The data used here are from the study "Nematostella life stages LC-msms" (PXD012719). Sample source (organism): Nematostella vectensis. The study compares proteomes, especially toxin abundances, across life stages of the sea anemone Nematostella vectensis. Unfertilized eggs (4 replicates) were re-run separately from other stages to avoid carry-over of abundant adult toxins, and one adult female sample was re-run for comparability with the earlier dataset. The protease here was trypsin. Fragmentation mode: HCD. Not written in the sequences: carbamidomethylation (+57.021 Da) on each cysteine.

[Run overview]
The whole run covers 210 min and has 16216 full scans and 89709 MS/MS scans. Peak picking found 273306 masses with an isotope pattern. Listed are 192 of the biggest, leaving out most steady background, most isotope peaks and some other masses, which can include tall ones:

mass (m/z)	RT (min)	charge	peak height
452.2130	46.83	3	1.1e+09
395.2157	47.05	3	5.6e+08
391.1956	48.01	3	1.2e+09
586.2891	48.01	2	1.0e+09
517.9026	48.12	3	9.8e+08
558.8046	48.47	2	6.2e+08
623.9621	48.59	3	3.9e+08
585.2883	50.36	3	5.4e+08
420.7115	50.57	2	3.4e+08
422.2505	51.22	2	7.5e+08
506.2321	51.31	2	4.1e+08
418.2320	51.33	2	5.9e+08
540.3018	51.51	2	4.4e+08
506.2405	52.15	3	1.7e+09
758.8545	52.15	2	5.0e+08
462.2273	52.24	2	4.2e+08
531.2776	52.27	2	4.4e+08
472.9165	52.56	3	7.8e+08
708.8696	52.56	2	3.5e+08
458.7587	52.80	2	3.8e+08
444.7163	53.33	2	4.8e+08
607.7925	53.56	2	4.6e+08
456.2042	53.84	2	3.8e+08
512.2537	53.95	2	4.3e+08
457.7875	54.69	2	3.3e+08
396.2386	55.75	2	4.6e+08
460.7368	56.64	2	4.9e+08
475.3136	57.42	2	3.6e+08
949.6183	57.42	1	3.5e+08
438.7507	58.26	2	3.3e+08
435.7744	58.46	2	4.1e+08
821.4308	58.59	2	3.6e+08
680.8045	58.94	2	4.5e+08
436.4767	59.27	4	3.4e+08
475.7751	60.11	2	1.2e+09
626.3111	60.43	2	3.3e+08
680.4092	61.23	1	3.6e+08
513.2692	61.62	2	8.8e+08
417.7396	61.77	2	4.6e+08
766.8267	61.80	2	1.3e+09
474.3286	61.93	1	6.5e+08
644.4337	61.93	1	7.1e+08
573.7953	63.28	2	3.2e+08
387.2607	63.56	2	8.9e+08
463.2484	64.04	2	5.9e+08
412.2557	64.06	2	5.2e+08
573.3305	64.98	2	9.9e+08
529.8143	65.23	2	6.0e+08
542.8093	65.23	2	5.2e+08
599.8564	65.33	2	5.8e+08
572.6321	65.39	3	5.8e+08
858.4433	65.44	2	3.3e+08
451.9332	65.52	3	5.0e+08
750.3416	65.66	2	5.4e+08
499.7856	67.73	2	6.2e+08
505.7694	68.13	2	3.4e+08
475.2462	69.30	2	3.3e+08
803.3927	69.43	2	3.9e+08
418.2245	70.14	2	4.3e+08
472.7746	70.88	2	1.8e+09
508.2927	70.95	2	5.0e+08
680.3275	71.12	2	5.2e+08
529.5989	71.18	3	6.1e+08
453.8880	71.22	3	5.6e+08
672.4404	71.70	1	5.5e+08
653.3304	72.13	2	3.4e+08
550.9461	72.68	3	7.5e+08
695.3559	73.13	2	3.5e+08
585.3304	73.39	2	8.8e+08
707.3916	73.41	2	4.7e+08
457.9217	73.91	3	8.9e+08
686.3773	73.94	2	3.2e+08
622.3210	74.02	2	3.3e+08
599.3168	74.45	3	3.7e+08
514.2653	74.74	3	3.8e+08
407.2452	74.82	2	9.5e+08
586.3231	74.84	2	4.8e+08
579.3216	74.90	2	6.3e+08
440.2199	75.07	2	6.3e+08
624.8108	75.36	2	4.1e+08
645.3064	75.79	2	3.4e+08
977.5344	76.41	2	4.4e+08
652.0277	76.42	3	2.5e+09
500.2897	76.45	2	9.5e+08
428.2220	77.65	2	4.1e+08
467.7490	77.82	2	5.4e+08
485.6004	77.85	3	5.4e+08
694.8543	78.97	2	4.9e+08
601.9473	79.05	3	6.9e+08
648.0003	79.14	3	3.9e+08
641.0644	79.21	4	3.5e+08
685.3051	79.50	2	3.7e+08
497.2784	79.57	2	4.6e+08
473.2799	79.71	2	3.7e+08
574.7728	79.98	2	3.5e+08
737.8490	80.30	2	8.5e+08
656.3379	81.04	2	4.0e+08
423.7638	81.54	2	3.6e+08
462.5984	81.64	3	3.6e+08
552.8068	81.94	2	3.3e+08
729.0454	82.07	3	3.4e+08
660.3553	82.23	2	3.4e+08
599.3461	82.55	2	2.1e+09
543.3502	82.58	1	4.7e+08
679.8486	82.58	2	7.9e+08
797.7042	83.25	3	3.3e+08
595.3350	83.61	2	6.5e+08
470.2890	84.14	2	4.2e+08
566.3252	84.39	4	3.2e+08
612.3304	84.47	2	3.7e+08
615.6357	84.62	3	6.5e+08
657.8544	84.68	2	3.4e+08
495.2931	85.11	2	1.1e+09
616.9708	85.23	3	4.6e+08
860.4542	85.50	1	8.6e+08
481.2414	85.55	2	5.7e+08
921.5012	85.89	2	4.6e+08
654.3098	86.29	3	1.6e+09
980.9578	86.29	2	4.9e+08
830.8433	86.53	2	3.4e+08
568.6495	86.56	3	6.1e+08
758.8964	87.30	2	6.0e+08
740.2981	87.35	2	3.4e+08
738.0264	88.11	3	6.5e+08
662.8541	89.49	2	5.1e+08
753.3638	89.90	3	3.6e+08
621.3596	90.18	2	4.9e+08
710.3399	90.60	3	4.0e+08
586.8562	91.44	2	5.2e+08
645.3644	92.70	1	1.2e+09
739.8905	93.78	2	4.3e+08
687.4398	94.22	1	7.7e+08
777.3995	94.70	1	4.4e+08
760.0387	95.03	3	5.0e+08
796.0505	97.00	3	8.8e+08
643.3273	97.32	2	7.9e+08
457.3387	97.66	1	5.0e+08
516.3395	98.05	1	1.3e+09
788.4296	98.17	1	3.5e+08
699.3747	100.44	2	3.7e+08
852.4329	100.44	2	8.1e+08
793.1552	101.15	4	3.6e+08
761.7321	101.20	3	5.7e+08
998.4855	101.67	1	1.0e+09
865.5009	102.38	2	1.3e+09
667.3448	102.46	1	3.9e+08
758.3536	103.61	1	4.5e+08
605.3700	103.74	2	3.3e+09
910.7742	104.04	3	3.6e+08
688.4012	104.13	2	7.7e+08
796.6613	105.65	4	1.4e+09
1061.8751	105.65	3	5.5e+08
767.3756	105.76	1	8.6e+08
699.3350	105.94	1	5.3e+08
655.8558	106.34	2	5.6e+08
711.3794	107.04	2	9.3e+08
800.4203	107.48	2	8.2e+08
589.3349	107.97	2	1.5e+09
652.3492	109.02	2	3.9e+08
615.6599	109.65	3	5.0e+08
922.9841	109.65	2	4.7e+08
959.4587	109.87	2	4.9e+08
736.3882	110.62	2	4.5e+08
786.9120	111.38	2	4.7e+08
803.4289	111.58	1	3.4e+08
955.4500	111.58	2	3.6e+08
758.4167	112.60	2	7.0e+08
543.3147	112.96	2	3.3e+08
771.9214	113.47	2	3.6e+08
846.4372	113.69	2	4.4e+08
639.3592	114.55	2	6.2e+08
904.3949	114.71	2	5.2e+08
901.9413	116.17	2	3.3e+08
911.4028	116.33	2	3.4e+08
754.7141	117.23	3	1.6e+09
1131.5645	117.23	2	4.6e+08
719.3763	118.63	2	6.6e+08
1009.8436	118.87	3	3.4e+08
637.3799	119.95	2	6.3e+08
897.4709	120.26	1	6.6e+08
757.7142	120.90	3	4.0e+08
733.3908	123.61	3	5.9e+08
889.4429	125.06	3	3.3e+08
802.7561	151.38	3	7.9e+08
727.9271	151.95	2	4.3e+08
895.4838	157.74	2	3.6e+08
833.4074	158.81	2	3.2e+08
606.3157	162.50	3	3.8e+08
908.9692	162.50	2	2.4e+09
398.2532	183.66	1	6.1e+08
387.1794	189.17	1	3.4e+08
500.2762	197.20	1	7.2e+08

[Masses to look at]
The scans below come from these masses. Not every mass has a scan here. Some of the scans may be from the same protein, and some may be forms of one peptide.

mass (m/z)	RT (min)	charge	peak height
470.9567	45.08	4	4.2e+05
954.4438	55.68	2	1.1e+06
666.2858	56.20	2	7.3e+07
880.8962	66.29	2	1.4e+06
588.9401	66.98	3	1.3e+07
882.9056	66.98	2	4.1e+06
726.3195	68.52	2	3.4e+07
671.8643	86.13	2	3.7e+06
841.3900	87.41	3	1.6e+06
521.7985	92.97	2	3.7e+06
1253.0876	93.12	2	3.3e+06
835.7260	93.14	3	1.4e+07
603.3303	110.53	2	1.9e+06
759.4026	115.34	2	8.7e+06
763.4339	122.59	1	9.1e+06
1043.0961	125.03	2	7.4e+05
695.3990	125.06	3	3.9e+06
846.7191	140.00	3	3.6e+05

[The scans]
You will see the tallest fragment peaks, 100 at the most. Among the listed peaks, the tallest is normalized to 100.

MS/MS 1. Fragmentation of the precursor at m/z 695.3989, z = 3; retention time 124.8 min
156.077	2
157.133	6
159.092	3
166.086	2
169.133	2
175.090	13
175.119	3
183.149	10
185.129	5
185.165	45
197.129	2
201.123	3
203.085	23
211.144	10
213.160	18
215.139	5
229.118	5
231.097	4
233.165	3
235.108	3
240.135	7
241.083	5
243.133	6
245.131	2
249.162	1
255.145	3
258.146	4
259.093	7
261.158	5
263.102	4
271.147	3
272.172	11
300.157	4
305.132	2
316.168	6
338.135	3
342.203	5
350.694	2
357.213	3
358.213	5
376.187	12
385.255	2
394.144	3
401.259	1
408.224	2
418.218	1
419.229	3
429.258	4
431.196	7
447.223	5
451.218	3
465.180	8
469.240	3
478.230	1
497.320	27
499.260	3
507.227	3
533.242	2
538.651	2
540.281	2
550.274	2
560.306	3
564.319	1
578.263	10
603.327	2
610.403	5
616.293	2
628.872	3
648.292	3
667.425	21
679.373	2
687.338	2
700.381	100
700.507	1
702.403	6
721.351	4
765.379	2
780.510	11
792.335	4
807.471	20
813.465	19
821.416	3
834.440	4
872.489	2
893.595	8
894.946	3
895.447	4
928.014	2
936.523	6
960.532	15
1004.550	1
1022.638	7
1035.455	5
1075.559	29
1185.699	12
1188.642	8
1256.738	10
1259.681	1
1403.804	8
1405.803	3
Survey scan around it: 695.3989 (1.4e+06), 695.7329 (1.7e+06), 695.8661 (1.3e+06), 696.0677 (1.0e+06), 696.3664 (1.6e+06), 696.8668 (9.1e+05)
Peptide: VIEEPLFAYELLGIPKPR
Certainty: confident, 99%
Protein: Phospholipid/glycerol acyltransferase domain-containing protein (NEMVEDRAFT_v1g174806, A7SVK0)
Peak assignments: y1 at 175.12 | y2 at 272.17 | y4 at 497.32 | y4++ at 249.16 | y5 at 610.40 | y6 at 667.43 | y7 at 780.51 | y8 at 893.60 | y9 at 1022.64 | y10 at 1185.70 | y11 at 1256.74 | y11++ at 628.87 | y12 at 1403.80 | y12++ at 702.40 | y14++ at 807.47 | y16++ at 936.52 | b2 at 213.16 | b3 at 342.20 | y2-NH3 at 255.15 | a2 at 185.17 | PLF internal at 358.21 | PLFAYE internal at 721.35

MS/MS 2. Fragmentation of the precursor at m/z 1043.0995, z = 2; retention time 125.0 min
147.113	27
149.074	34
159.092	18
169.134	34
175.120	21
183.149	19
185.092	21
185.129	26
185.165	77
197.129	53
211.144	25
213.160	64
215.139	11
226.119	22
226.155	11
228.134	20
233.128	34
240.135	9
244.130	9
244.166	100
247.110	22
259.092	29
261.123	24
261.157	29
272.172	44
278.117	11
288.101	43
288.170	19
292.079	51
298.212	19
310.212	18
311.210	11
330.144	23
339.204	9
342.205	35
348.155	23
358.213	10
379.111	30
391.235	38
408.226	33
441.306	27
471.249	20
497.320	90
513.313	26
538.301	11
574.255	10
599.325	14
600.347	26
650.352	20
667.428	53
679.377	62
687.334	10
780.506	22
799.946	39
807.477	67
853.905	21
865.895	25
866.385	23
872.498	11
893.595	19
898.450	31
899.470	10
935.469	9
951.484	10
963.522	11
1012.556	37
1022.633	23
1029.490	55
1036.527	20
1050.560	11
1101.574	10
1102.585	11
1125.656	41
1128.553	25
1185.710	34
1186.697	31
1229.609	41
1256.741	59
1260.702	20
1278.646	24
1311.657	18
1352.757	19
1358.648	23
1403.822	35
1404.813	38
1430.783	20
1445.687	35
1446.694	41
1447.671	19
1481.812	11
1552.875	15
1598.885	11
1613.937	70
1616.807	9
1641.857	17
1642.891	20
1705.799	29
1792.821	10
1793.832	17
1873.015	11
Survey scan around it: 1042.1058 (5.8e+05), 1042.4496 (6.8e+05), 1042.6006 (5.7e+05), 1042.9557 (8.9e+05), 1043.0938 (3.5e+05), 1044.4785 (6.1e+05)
Peptide: VIEEPLFAYELLGIPKPR isolated at M+1
Certainty: confident, 99%
Protein: Phospholipid/glycerol acyltransferase domain-containing protein (NEMVEDRAFT_v1g174806, A7SVK0)
Peak assignments: y1 at 175.12 | y2 at 272.17 | y4 at 497.32 | y6 at 667.43 | y7 at 780.51 | y8 at 893.60 | y9 at 1022.63 | y10 at 1185.71 | y11 at 1256.74 | y12 at 1403.82 | y14 at 1613.94 | y14++ at 807.48 | b2 at 213.16 | b3 at 342.21 | b4 at 471.25 | a2 at 185.17 | PLF internal at 358.21 | y12 isotope at 1404.81

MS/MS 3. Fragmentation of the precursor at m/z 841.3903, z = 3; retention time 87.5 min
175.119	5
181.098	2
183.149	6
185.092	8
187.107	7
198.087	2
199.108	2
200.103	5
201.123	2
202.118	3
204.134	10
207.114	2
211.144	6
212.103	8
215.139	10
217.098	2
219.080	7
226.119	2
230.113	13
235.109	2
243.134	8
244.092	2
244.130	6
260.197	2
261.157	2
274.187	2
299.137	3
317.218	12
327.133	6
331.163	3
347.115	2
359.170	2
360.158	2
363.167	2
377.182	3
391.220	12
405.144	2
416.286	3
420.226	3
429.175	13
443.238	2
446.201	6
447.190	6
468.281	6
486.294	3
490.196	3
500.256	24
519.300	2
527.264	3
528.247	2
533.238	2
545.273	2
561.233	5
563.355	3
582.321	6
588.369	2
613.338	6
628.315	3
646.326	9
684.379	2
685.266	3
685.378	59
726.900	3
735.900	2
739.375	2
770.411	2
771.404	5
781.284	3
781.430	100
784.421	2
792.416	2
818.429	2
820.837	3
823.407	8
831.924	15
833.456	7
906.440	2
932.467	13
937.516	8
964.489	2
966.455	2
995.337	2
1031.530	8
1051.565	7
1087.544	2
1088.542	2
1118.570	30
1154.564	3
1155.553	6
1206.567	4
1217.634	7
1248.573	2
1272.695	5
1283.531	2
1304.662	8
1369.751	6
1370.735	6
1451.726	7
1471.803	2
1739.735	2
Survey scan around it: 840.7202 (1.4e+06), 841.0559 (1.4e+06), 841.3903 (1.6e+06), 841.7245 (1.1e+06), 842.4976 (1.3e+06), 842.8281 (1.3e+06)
Peptide: AM[+15.9949]ADKLPYGCCWNGVPAIGPNGR isolated at M+2
Certainty: confident, 99%
Protein: ShKT domain-containing protein (NEMVEDRAFT_v1g241766, A7RZH9)
Peak assignments: y1 at 175.12 | y4 at 443.24 | y5 at 500.26 | y6 at 613.34 | y7 at 684.38 | y8 at 781.43 | y8++ at 391.22 | y10 at 937.52 | y11 at 1051.57 | b2 at 219.08 | b4 at 405.14 | b5 at 533.24 | b6 at 646.33 | b8 at 906.44 | b11 at 1283.53 | b14++ at 820.84 | b15 at 1739.74 | b3-CH4SO at 226.12 | b6-CH4SO at 582.32 | b6-H2O at 628.32 | y7 isotope at 685.38

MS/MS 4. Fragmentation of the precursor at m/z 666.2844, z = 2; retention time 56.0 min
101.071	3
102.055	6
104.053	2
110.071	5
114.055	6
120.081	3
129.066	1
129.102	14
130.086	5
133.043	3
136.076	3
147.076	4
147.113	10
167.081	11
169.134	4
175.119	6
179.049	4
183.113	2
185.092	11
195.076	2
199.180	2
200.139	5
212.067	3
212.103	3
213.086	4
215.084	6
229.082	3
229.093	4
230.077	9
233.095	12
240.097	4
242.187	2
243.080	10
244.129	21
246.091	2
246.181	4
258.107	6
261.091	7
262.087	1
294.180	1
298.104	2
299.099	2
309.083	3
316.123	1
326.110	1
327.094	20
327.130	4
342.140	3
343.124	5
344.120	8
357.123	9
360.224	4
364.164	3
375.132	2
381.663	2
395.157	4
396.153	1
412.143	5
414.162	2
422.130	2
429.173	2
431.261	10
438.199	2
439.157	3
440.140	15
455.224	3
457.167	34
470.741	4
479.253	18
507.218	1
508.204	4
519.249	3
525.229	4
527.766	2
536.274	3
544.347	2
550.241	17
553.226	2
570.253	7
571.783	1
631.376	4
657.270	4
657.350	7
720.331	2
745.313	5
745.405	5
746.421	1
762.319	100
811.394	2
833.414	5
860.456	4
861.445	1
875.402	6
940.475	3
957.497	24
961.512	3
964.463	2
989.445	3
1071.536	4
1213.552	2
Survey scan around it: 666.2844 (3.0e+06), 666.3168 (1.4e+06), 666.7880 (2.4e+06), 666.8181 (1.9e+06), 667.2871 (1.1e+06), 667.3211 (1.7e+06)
Peptide: no peptide assigned

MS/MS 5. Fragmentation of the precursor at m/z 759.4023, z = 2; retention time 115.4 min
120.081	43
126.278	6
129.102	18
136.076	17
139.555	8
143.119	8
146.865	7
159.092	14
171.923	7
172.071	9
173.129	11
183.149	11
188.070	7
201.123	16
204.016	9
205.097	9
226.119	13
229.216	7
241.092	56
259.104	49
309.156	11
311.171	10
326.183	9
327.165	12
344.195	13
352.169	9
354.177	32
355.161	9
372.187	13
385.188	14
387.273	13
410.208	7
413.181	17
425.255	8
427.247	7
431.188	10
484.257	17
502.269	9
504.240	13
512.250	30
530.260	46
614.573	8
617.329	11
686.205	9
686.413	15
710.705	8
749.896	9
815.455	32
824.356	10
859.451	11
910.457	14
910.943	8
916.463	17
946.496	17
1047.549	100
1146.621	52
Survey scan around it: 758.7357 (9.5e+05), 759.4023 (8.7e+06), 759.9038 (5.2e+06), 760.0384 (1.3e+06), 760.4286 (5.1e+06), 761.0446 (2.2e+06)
Peptide: GNSIVTMEALDRVL
Certainty: confident, 99%
Protein: Small nuclear ribonucleoprotein G (NEMVEDRAFT_v1g238540, A7RII4)
Peak assignments: y3 at 387.27 | y6 at 686.41 | y7 at 815.46 | y8 at 946.50 | y9 at 1047.55 | y10 at 1146.62 | b2 at 172.07 | b3 at 259.10 | b4 at 372.19 | b3-H2O at 241.09 | b4-H2O at 354.18 | b4-NH3 at 355.16 | a4 at 344.20 | SI-CO internal at 173.13 | SI internal at 201.12

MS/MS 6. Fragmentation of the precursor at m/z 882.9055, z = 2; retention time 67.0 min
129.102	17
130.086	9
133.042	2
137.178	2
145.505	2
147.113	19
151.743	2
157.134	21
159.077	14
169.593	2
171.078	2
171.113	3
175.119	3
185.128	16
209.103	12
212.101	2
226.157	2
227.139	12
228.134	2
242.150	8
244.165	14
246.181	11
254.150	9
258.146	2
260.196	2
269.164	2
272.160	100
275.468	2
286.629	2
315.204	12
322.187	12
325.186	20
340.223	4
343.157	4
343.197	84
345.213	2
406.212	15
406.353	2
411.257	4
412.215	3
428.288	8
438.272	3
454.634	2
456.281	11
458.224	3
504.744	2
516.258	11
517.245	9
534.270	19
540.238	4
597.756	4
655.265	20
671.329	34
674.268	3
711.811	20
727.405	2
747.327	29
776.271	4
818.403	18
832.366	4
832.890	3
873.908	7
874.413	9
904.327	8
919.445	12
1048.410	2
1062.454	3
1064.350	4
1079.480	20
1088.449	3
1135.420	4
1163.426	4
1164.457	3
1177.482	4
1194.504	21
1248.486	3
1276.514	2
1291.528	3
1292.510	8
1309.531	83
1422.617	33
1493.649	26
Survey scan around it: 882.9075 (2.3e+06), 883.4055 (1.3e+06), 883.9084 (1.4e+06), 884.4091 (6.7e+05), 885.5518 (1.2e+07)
Peptide: TGIAIDDCTFHQCVK
Certainty: confident, 99%
Protein: MHD domain-containing protein (NEMVEDRAFT_v1g102934, A7S370)
Peak assignments: y1 at 147.11 | y2 at 246.18 | y3 at 406.21 | y4 at 534.27 | y5 at 671.33 | y6 at 818.40 | y7 at 919.45 | y8 at 1079.48 | y8++ at 540.24 | y9 at 1194.50 | y9++ at 597.76 | y10 at 1309.53 | y10++ at 655.27 | y11 at 1422.62 | y11++ at 711.81 | y12 at 1493.65 | y12++ at 747.33 | b2 at 159.08 | b3 at 272.16 | b4 at 343.20 | b5 at 456.28 | y1-H2O at 129.10 | y1-NH3 at 130.09 | y4-H2O at 516.26 | y4-NH3 at 517.25 | y8-NH3 at 1062.45 | y9-NH3 at 1177.48 | y10-H2O at 1291.53 | y10-NH3 at 1292.51 | b3-H2O at 254.15 | b4-H2O at 325.19 | b5-H2O at 438.27 | a3 at 244.17 | a4 at 315.20 | a5 at 428.29 | prec-H2O++ at 873.91 | IA-CO internal at 157.13 | GI internal at 171.11 | IA internal at 185.13 | GIA internal at 242.15 | C(cam) immonium at 133.04 | prec-H2O++ isotope at 874.41

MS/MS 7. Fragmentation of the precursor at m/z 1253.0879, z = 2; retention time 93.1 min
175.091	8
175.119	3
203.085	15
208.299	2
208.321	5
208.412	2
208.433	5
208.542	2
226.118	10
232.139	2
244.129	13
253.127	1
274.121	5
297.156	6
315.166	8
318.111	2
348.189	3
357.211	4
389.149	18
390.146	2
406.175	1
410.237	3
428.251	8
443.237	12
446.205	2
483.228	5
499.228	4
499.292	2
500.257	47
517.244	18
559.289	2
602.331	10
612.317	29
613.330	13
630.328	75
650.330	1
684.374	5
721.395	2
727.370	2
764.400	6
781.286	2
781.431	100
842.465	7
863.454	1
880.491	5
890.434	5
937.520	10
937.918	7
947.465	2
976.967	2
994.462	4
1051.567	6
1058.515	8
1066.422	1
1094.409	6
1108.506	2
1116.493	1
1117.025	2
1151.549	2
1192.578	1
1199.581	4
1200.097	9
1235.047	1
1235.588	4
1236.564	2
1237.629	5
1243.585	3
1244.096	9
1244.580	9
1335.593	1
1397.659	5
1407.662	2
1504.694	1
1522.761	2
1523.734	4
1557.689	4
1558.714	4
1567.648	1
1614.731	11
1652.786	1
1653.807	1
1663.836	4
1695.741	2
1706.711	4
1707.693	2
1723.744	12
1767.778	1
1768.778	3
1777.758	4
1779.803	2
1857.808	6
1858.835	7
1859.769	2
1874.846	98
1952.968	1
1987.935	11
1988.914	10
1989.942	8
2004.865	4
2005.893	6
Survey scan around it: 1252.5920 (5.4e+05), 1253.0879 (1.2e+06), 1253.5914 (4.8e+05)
Peptide: AMADKLPYGCCWNGVPAIGPNGR isolated at M+1
Certainty: confident, 99%
Protein: ShKT domain-containing protein (NEMVEDRAFT_v1g241766, A7RZH9)
Peak assignments: y1 at 175.12 | y2 at 232.14 | y4 at 443.24 | y5 at 500.26 | y6 at 613.33 | y7 at 684.37 | y8 at 781.43 | y9 at 880.49 | y10 at 937.52 | y11 at 1051.57 | y12 at 1237.63 | y13 at 1397.66 | y14 at 1557.69 | y15 at 1614.73 | y16 at 1777.76 | y17 at 1874.85 | y17++ at 937.92 | y18 at 1987.94 | y18++ at 994.46 | y19++ at 1058.52 | y21++ at 1151.55 | b2 at 203.09 | b3 at 274.12 | b4 at 389.15 | b5 at 517.24 | b6 at 630.33 | b7 at 727.37 | b8 at 890.43 | b9 at 947.47 | b13 at 1567.65 | b15 at 1723.74 | y5-NH3 at 483.23 | y8-NH3 at 764.40 | y17-NH3 at 1857.81 | b5-H2O at 499.23 | b6-H2O at 612.32 | b15-NH3 at 1706.71 | a2 at 175.09 | a6 at 602.33 | a15 at 1695.74 | prec-H2O++ at 1243.59 | prec-NH3++ at 1244.10 | DK internal at 244.13 | ADK internal at 315.17 | MAD internal at 318.11 | DKL internal at 357.21 | ADKL internal at 428.25 | MADK internal at 446.21

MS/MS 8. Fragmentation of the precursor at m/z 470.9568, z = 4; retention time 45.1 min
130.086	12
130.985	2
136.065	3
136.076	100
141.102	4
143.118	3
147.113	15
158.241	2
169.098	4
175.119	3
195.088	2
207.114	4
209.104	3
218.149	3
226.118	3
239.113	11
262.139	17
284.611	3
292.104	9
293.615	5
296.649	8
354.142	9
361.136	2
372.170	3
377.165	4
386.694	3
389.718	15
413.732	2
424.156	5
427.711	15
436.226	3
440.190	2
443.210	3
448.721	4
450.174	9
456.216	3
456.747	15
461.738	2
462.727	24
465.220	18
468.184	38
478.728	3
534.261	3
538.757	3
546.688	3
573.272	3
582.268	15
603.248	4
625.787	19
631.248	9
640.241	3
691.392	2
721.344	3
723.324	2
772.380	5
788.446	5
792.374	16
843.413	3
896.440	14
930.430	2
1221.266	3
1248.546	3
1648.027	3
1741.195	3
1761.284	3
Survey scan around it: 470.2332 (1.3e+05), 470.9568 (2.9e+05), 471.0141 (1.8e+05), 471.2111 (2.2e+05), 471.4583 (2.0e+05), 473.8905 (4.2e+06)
Peptide: HTDNYSSFHAESKDDK
Certainty: confident, 99%
Protein: Uncharacterized protein (NEMVEDRAFT_v1g239773, A7RPG6)
Peak assignments: y1 at 147.11 | y2 at 262.14 | y3 at 377.17 | y5++ at 296.65 | y6 at 721.34 | y7 at 792.37 | y8++ at 465.22 | y9++ at 538.76 | y10++ at 582.27 | y11++ at 625.79 | b2 at 239.11 | b3 at 354.14 | b4 at 468.18 | b5 at 631.25 | y1-NH3 at 130.09 | y8-H2O++ at 456.22 | y10-H2O++ at 573.27 | b4-H2O at 450.17 | a4 at 440.19 | a5 at 603.25 | HA internal at 209.10 | Y immonium at 136.08

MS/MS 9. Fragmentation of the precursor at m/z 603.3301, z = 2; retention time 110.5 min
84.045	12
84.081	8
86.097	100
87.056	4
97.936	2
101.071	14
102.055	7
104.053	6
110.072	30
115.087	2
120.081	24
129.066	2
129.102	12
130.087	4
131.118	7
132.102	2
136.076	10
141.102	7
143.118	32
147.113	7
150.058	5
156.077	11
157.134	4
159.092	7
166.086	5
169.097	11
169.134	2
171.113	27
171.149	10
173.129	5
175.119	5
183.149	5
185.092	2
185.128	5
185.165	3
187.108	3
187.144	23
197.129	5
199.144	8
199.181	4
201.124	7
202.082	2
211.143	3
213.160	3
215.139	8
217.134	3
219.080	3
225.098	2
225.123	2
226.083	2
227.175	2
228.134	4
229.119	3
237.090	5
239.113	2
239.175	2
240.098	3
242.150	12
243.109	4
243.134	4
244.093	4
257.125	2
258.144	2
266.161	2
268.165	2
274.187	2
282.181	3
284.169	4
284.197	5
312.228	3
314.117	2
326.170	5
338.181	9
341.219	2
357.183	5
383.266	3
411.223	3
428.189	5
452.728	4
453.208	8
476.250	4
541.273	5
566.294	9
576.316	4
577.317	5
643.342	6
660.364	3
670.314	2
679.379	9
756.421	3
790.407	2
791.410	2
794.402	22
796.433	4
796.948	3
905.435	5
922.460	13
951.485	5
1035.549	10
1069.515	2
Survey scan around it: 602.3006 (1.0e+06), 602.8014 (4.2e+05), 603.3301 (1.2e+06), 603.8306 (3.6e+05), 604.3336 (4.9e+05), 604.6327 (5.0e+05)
Peptide: AVLQDLLDRY
Certainty: confident, 99%
Protein: non-specific serine/threonine protein kinase (NEMVEDRAFT_v1g158852, A7RHW1)
Peak assignments: y2 at 338.18 | y3 at 453.21 | y4 at 566.29 | y5 at 679.38 | y6 at 794.40 | y7 at 922.46 | y8 at 1035.55 | b2 at 171.11 | b3 at 284.20 | y7-NH3 at 905.44 | y7-H2O++ at 452.73 | a2 at 143.12 | VLQ internal at 341.22 | Q-NH3 immonium at 84.05 | L/I immonium at 86.10 | Q immonium at 101.07 | Y immonium at 136.08

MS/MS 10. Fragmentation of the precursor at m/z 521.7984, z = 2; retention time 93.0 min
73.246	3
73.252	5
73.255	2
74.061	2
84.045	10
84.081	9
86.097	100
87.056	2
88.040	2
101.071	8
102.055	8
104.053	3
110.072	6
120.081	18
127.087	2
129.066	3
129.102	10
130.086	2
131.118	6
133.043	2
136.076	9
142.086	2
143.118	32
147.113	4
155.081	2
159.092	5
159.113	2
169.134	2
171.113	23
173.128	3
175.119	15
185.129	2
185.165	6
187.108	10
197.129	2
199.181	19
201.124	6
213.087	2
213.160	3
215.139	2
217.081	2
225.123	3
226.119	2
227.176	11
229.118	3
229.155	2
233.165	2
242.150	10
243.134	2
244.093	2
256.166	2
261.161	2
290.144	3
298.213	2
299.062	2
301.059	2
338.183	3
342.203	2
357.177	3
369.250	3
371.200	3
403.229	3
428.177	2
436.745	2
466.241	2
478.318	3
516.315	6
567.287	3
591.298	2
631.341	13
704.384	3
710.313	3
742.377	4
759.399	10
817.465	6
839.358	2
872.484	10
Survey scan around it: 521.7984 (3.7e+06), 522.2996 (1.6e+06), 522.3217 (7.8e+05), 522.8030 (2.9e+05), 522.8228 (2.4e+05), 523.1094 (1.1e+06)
Relative to scan 9, this peptide measures about 163.06 Da lighter. The peaks in common include scan 9's b2. Moved by the same mass: that scan's y2 to 175.12 (y1 here), y3 to 290.14 (y2 here), y4 to 403.23 (y3 here), y5 to 516.32 (y4 here), y6 to 631.34 (y5 here).
Peptide: AVLQDLLDR
Certainty: confident, 99%
Protein: non-specific serine/threonine protein kinase (NEMVEDRAFT_v1g158852, A7RHW1)
Peak assignments: y1 at 175.12 | y2 at 290.14 | y3 at 403.23 | y4 at 516.32 | y5 at 631.34 | y6 at 759.40 | y7 at 872.48 | y7++ at 436.75 | b2 at 171.11 | y6-NH3 at 742.38 | y6-H2O++ at 371.20 | a2 at 143.12 | VL-CO internal at 185.17 | LL-CO internal at 199.18 | DL-CO internal at 201.12 | VL internal at 213.16 | LL internal at 227.18 | DL internal at 229.12 | LQ internal at 242.15 | QD internal at 244.09 | DLL internal at 342.20 | LQD internal at 357.18 | Q-NH3 immonium at 84.05 | L/I immonium at 86.10 | D immonium at 88.04 | Q immonium at 101.07

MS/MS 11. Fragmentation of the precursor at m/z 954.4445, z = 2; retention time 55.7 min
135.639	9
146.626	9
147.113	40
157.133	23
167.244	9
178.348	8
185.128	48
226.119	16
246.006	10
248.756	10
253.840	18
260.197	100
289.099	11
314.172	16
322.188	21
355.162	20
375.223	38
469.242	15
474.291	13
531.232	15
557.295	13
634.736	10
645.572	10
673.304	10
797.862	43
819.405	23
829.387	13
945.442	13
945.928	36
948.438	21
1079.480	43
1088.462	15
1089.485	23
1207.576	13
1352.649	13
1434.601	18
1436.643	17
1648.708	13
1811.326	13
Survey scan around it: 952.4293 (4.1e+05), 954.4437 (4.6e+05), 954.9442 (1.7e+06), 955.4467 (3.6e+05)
Peptide: LAETGNDKMECANVDLK
Certainty: confident, 99%
Protein: PX domain-containing protein (NEMVEDRAFT_v1g87802, A7RNQ3)
Peak assignments: y1 at 147.11 | y2 at 260.20 | y3 at 375.22 | y4 at 474.29 | y7 at 819.41 | y8 at 948.44 | y9 at 1079.48 | y10 at 1207.58 | y12 at 1436.64 | y14++ at 797.86 | b2 at 185.13 | b3 at 314.17 | b10 at 1089.49 | b13 at 1434.60 | b15 at 1648.71 | y9-H2O++ at 531.23 | a2 at 157.13 | prec-H2O++ at 945.44 | prec-NH3++ at 945.93

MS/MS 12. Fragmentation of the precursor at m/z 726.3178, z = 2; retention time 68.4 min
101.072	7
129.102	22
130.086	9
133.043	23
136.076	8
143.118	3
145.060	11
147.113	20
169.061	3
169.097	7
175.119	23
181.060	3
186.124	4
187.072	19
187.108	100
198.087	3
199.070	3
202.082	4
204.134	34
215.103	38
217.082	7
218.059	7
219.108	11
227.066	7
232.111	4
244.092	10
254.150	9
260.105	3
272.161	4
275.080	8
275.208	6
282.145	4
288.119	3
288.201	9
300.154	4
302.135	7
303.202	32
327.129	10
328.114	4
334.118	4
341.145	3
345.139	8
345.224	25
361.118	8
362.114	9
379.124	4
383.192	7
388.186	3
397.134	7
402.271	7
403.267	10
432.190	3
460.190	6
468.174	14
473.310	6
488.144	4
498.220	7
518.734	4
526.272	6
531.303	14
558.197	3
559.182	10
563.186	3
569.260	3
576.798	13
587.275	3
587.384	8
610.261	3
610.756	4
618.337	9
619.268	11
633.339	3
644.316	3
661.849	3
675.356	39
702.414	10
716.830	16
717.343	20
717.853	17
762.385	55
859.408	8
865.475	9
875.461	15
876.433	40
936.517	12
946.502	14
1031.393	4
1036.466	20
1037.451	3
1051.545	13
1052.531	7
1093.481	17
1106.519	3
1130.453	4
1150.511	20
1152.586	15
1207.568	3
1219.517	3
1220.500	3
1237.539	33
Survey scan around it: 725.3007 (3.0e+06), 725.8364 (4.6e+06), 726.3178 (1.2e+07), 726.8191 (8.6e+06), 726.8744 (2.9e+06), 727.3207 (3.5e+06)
Peptide: DVSGGCNSGSWGIR
Certainty: confident, 99%
Protein: ShKT domain-containing protein (NEMVEDRAFT_v1g241766, A7RZH9)
Peak assignments: y1 at 175.12 | y2 at 288.20 | y3 at 345.22 | y4 at 531.30 | y5 at 618.34 | y6 at 675.36 | y7 at 762.39 | y8 at 876.43 | y9 at 1036.47 | y9++ at 518.73 | y10 at 1093.48 | y11 at 1150.51 | y12 at 1237.54 | y12++ at 619.27 | b2 at 215.10 | b3 at 302.14 | y8-NH3 at 859.41 | y12-H2O at 1219.52 | y12-NH3 at 1220.50 | y12-H2O++ at 610.26 | y12-NH3++ at 610.76 | b4-H2O at 341.15 | b6-H2O at 558.20 | a2 at 187.11 | SG internal at 145.06 | NS internal at 202.08 | GC internal at 218.06 | CN internal at 275.08 | CNS internal at 362.11 | C(cam) immonium at 133.04

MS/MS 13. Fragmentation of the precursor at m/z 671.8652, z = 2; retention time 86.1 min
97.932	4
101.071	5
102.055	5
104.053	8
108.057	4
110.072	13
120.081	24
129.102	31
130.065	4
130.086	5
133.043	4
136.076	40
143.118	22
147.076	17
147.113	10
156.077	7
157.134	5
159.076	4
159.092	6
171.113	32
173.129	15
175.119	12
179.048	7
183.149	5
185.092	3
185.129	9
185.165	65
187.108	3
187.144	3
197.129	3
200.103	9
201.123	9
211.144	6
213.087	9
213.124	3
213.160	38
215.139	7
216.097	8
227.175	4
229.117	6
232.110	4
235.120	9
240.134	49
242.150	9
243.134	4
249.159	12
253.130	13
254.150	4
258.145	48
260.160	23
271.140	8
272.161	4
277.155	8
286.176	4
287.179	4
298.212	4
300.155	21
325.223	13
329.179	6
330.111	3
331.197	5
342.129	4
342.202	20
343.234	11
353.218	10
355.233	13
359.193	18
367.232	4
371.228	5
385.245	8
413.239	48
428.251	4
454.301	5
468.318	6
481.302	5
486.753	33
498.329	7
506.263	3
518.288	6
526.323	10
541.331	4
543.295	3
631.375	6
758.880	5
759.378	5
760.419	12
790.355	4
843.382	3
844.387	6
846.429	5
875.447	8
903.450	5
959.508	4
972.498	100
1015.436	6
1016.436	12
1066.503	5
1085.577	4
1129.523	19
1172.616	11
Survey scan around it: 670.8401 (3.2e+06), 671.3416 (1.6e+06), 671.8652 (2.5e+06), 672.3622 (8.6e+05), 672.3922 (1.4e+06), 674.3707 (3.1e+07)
Peptide: VASLPDEITLER
Certainty: confident, 99%
Protein: Uncharacterized protein (NEMVEDRAFT_v1g220176, A7SZY7)
Peak assignments: y1 at 175.12 | y4 at 518.29 | y5 at 631.38 | y6 at 760.42 | y7 at 875.45 | y8 at 972.50 | y8++ at 486.75 | y9 at 1085.58 | y9++ at 543.30 | y10 at 1172.62 | b2 at 171.11 | b3 at 258.15 | b4 at 371.23 | b3-H2O at 240.13 | b4-H2O at 353.22 | a2 at 143.12 | a4 at 343.23 | ASL-H2O internal at 254.15 | ASL internal at 272.16 | PDE internal at 342.13 | E immonium at 102.06
Probable second peptide in the scan: IVLGDSSYFPDK [z=2] - y1 at 147.11 | b2 at 213.16 | y3 at 359.19 | y4 at 506.26 | y7 at 843.38 | y9 at 1015.44

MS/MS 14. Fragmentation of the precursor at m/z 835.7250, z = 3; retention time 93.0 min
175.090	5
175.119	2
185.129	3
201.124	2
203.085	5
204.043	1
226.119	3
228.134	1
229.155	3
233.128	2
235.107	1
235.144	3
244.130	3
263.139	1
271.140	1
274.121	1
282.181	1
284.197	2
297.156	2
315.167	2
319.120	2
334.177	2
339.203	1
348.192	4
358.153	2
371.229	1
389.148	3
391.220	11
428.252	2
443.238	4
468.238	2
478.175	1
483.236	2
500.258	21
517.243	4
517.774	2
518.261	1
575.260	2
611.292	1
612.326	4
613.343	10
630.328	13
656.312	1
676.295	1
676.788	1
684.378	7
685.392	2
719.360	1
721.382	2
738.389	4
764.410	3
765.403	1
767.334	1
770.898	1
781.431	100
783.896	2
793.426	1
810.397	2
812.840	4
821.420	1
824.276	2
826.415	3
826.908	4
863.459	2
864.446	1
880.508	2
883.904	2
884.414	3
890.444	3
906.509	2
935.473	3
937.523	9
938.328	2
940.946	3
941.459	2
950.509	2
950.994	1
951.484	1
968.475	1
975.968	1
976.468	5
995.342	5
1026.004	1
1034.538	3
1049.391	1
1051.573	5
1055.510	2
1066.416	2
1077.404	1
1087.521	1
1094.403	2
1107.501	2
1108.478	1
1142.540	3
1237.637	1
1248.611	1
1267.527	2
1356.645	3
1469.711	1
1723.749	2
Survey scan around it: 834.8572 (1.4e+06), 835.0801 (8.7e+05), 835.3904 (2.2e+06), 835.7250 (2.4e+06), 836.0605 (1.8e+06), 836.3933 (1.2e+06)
Peptide: AMADKLPYGCCWNGVPAIGPNGR isolated at M+1
Certainty: confident, 99%
Protein: ShKT domain-containing protein (NEMVEDRAFT_v1g241766, A7RZH9)
Peak assignments: y1 at 175.12 | y4 at 443.24 | y5 at 500.26 | y6 at 613.34 | y7 at 684.38 | y8 at 781.43 | y8++ at 391.22 | y9 at 880.51 | y10 at 937.52 | y11 at 1051.57 | y12 at 1237.64 | b2 at 203.09 | b3 at 274.12 | b4 at 389.15 | b5 at 517.24 | b6 at 630.33 | b8 at 890.44 | b10 at 1107.50 | b11 at 1267.53 | b14++ at 812.84 | b15 at 1723.75 | y5-NH3 at 483.24 | y7-NH3++ at 334.18 | y8-NH3 at 764.41 | y11-NH3 at 1034.54 | y11-NH3++ at 517.77 | y21-H2O++ at 1142.54 | a2 at 175.09 | AI internal at 185.13 | DK internal at 244.13 | NGV internal at 271.14 | PAI internal at 282.18 | ADK internal at 315.17 | PAIG internal at 339.20 | WNG internal at 358.15 | ADKL internal at 428.25 | PYGC internal at 478.18

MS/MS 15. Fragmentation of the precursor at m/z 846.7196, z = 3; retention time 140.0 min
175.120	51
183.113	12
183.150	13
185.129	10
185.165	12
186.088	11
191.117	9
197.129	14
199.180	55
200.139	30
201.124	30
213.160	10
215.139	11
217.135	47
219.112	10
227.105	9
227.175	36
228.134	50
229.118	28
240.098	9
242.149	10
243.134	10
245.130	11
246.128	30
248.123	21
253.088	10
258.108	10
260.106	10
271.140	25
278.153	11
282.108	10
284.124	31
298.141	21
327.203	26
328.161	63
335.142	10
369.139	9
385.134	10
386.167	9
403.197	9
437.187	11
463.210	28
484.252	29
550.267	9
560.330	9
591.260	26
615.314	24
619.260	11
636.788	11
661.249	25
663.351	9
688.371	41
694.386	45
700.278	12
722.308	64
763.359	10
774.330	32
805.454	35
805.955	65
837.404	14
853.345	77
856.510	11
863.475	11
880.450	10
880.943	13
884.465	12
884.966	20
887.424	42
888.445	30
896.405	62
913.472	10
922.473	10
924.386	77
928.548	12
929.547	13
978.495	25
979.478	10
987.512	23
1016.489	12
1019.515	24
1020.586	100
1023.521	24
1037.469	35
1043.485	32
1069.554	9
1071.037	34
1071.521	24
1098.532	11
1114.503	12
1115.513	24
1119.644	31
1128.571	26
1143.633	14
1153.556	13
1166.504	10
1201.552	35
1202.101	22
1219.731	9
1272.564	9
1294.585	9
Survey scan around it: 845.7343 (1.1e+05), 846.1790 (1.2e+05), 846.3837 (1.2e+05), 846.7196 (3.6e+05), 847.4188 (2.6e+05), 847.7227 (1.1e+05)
Peptide: VEPGDDFELIQQEIAMMQQCR isolated at M+1
Certainty: probable, 95%
Protein: non-specific serine/threonine protein kinase (NEMVEDRAFT_v1g158852, A7RHW1)
Peak assignments: y1 at 175.12 | y3 at 463.21 | y4 at 591.26 | y5 at 722.31 | y6 at 853.35 | y7 at 924.39 | y8 at 1037.47 | y9 at 1166.50 | y10 at 1294.59 | b2 at 229.12 | b10 at 1115.51 | a2 at 201.12 | EPG internal at 284.12 | PGDD internal at 385.13 | QQE internal at 386.17 | PGDDFE internal at 661.25

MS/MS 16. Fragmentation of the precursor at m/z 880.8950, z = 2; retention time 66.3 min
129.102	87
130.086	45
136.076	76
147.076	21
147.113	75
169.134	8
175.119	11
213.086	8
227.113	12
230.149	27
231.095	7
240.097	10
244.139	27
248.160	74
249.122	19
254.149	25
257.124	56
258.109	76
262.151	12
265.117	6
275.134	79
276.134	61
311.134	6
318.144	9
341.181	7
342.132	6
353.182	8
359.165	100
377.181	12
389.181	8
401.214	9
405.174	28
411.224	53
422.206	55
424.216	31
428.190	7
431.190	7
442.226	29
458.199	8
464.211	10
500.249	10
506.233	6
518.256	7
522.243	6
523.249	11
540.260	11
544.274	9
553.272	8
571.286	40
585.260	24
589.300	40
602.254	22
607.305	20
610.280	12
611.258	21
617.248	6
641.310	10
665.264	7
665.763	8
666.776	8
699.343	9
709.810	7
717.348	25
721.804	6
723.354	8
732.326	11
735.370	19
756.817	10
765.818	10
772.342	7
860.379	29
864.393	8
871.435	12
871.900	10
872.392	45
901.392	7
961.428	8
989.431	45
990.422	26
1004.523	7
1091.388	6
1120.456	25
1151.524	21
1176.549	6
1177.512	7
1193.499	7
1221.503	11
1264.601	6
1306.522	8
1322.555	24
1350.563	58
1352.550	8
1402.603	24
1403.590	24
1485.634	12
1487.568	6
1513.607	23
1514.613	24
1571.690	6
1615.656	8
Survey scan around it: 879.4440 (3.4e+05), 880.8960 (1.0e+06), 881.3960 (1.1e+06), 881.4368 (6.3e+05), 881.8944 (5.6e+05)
Peptide: SRDPEFQEMTEYTK
Certainty: confident, 99%
Protein: PX domain-containing protein (NEMVEDRAFT_v1g87802, A7RNQ3)
Peak assignments: y1 at 147.11 | y2 at 248.16 | y3 at 411.22 | y4 at 540.26 | y5 at 641.31 | y6 at 772.34 | y7 at 901.39 | y11 at 1402.60 | b2 at 244.14 | b3 at 359.17 | b5 at 585.26 | b6 at 732.33 | b7 at 860.38 | b8 at 989.43 | b9 at 1120.46 | b10 at 1221.50 | b10++ at 611.26 | b11 at 1350.56 | b12 at 1513.61 | y1-H2O at 129.10 | y1-NH3 at 130.09 | y2-H2O at 230.15 | y4-H2O at 522.24 | y4-NH3 at 523.25 | y8-H2O++ at 506.23 | b2-NH3 at 227.11 | b3-NH3 at 342.13 | b10-H2O++ at 602.25 | b11-H2O++ at 666.78 | a8 at 961.43 | a11 at 1322.56 | prec-H2O++ at 871.90 | prec-NH3++ at 872.39 | DP internal at 213.09 | TE internal at 231.10 | QE-H2O internal at 240.10 | QE internal at 258.11 | YT internal at 265.12 | FQ internal at 276.13 | EFQ internal at 405.17 | Y immonium at 136.08 | b12 isotope at 1514.61

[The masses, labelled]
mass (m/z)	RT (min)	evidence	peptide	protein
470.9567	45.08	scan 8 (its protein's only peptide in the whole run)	HTDNYSSFHAESKDDK	Uncharacterized protein (A7RPG6) (rests on one peptide)
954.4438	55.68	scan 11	LAETGNDKMECANVDLK	PX domain-containing protein (A7RNQ3)
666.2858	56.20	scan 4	unlabelled	-
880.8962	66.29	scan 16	SRDPEFQEMTEYTK	PX domain-containing protein (A7RNQ3)
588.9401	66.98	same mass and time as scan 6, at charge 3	TGIAIDDCTFHQCVK	MHD domain-containing protein (A7S370)
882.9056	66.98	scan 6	TGIAIDDCTFHQCVK	MHD domain-containing protein (A7S370)
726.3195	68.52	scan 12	DVSGGCNSGSWGIR	ShKT domain-containing protein (A7RZH9)
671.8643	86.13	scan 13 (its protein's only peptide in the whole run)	VASLPDEITLER	Uncharacterized protein (A7SZY7) (rests on one peptide)
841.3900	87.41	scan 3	AM[+15.9949]ADKLPYGCCWNGVPAIGPNGR isolated at M+2	ShKT domain-containing protein (A7RZH9)
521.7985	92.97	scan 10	AVLQDLLDR	non-specific serine/threonine protein kinase (A7RHW1)
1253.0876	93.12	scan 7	AMADKLPYGCCWNGVPAIGPNGR isolated at M+1	ShKT domain-containing protein (A7RZH9)
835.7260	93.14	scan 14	AMADKLPYGCCWNGVPAIGPNGR isolated at M+1	ShKT domain-containing protein (A7RZH9)
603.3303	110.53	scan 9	AVLQDLLDRY	non-specific serine/threonine protein kinase (A7RHW1)
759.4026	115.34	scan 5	GNSIVTMEALDRVL	Small nuclear ribonucleoprotein G (A7RII4)
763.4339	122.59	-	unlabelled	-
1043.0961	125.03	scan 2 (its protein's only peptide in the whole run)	VIEEPLFAYELLGIPKPR isolated at M+1	Phospholipid/glycerol acyltransferase domain-containing protein (A7SVK0) (rests on one peptide)
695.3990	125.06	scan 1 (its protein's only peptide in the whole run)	VIEEPLFAYELLGIPKPR	Phospholipid/glycerol acyltransferase domain-containing protein (A7SVK0) (rests on one peptide)
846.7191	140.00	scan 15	VEPGDDFELIQQEIAMMQQCR isolated at M+1	non-specific serine/threonine protein kinase (A7RHW1)

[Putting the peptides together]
- Scans 3, 7, 12 and 14: 2 peptides of ShKT domain-containing protein (NEMVEDRAFT_v1g241766, A7RZH9). These scans cover residues 159-181 and 199-212 of its 232 residues.
- Scans 9, 10 and 15: 3 peptides of non-specific serine/threonine protein kinase (NEMVEDRAFT_v1g158852, A7RHW1). These scans cover residues 51-71 and 282-291 of its 310 residues.
- Scans 11 and 16: 2 peptides of PX domain-containing protein (NEMVEDRAFT_v1g87802, A7RNQ3). These scans cover residues 172-185 and 307-323 of its 363 residues.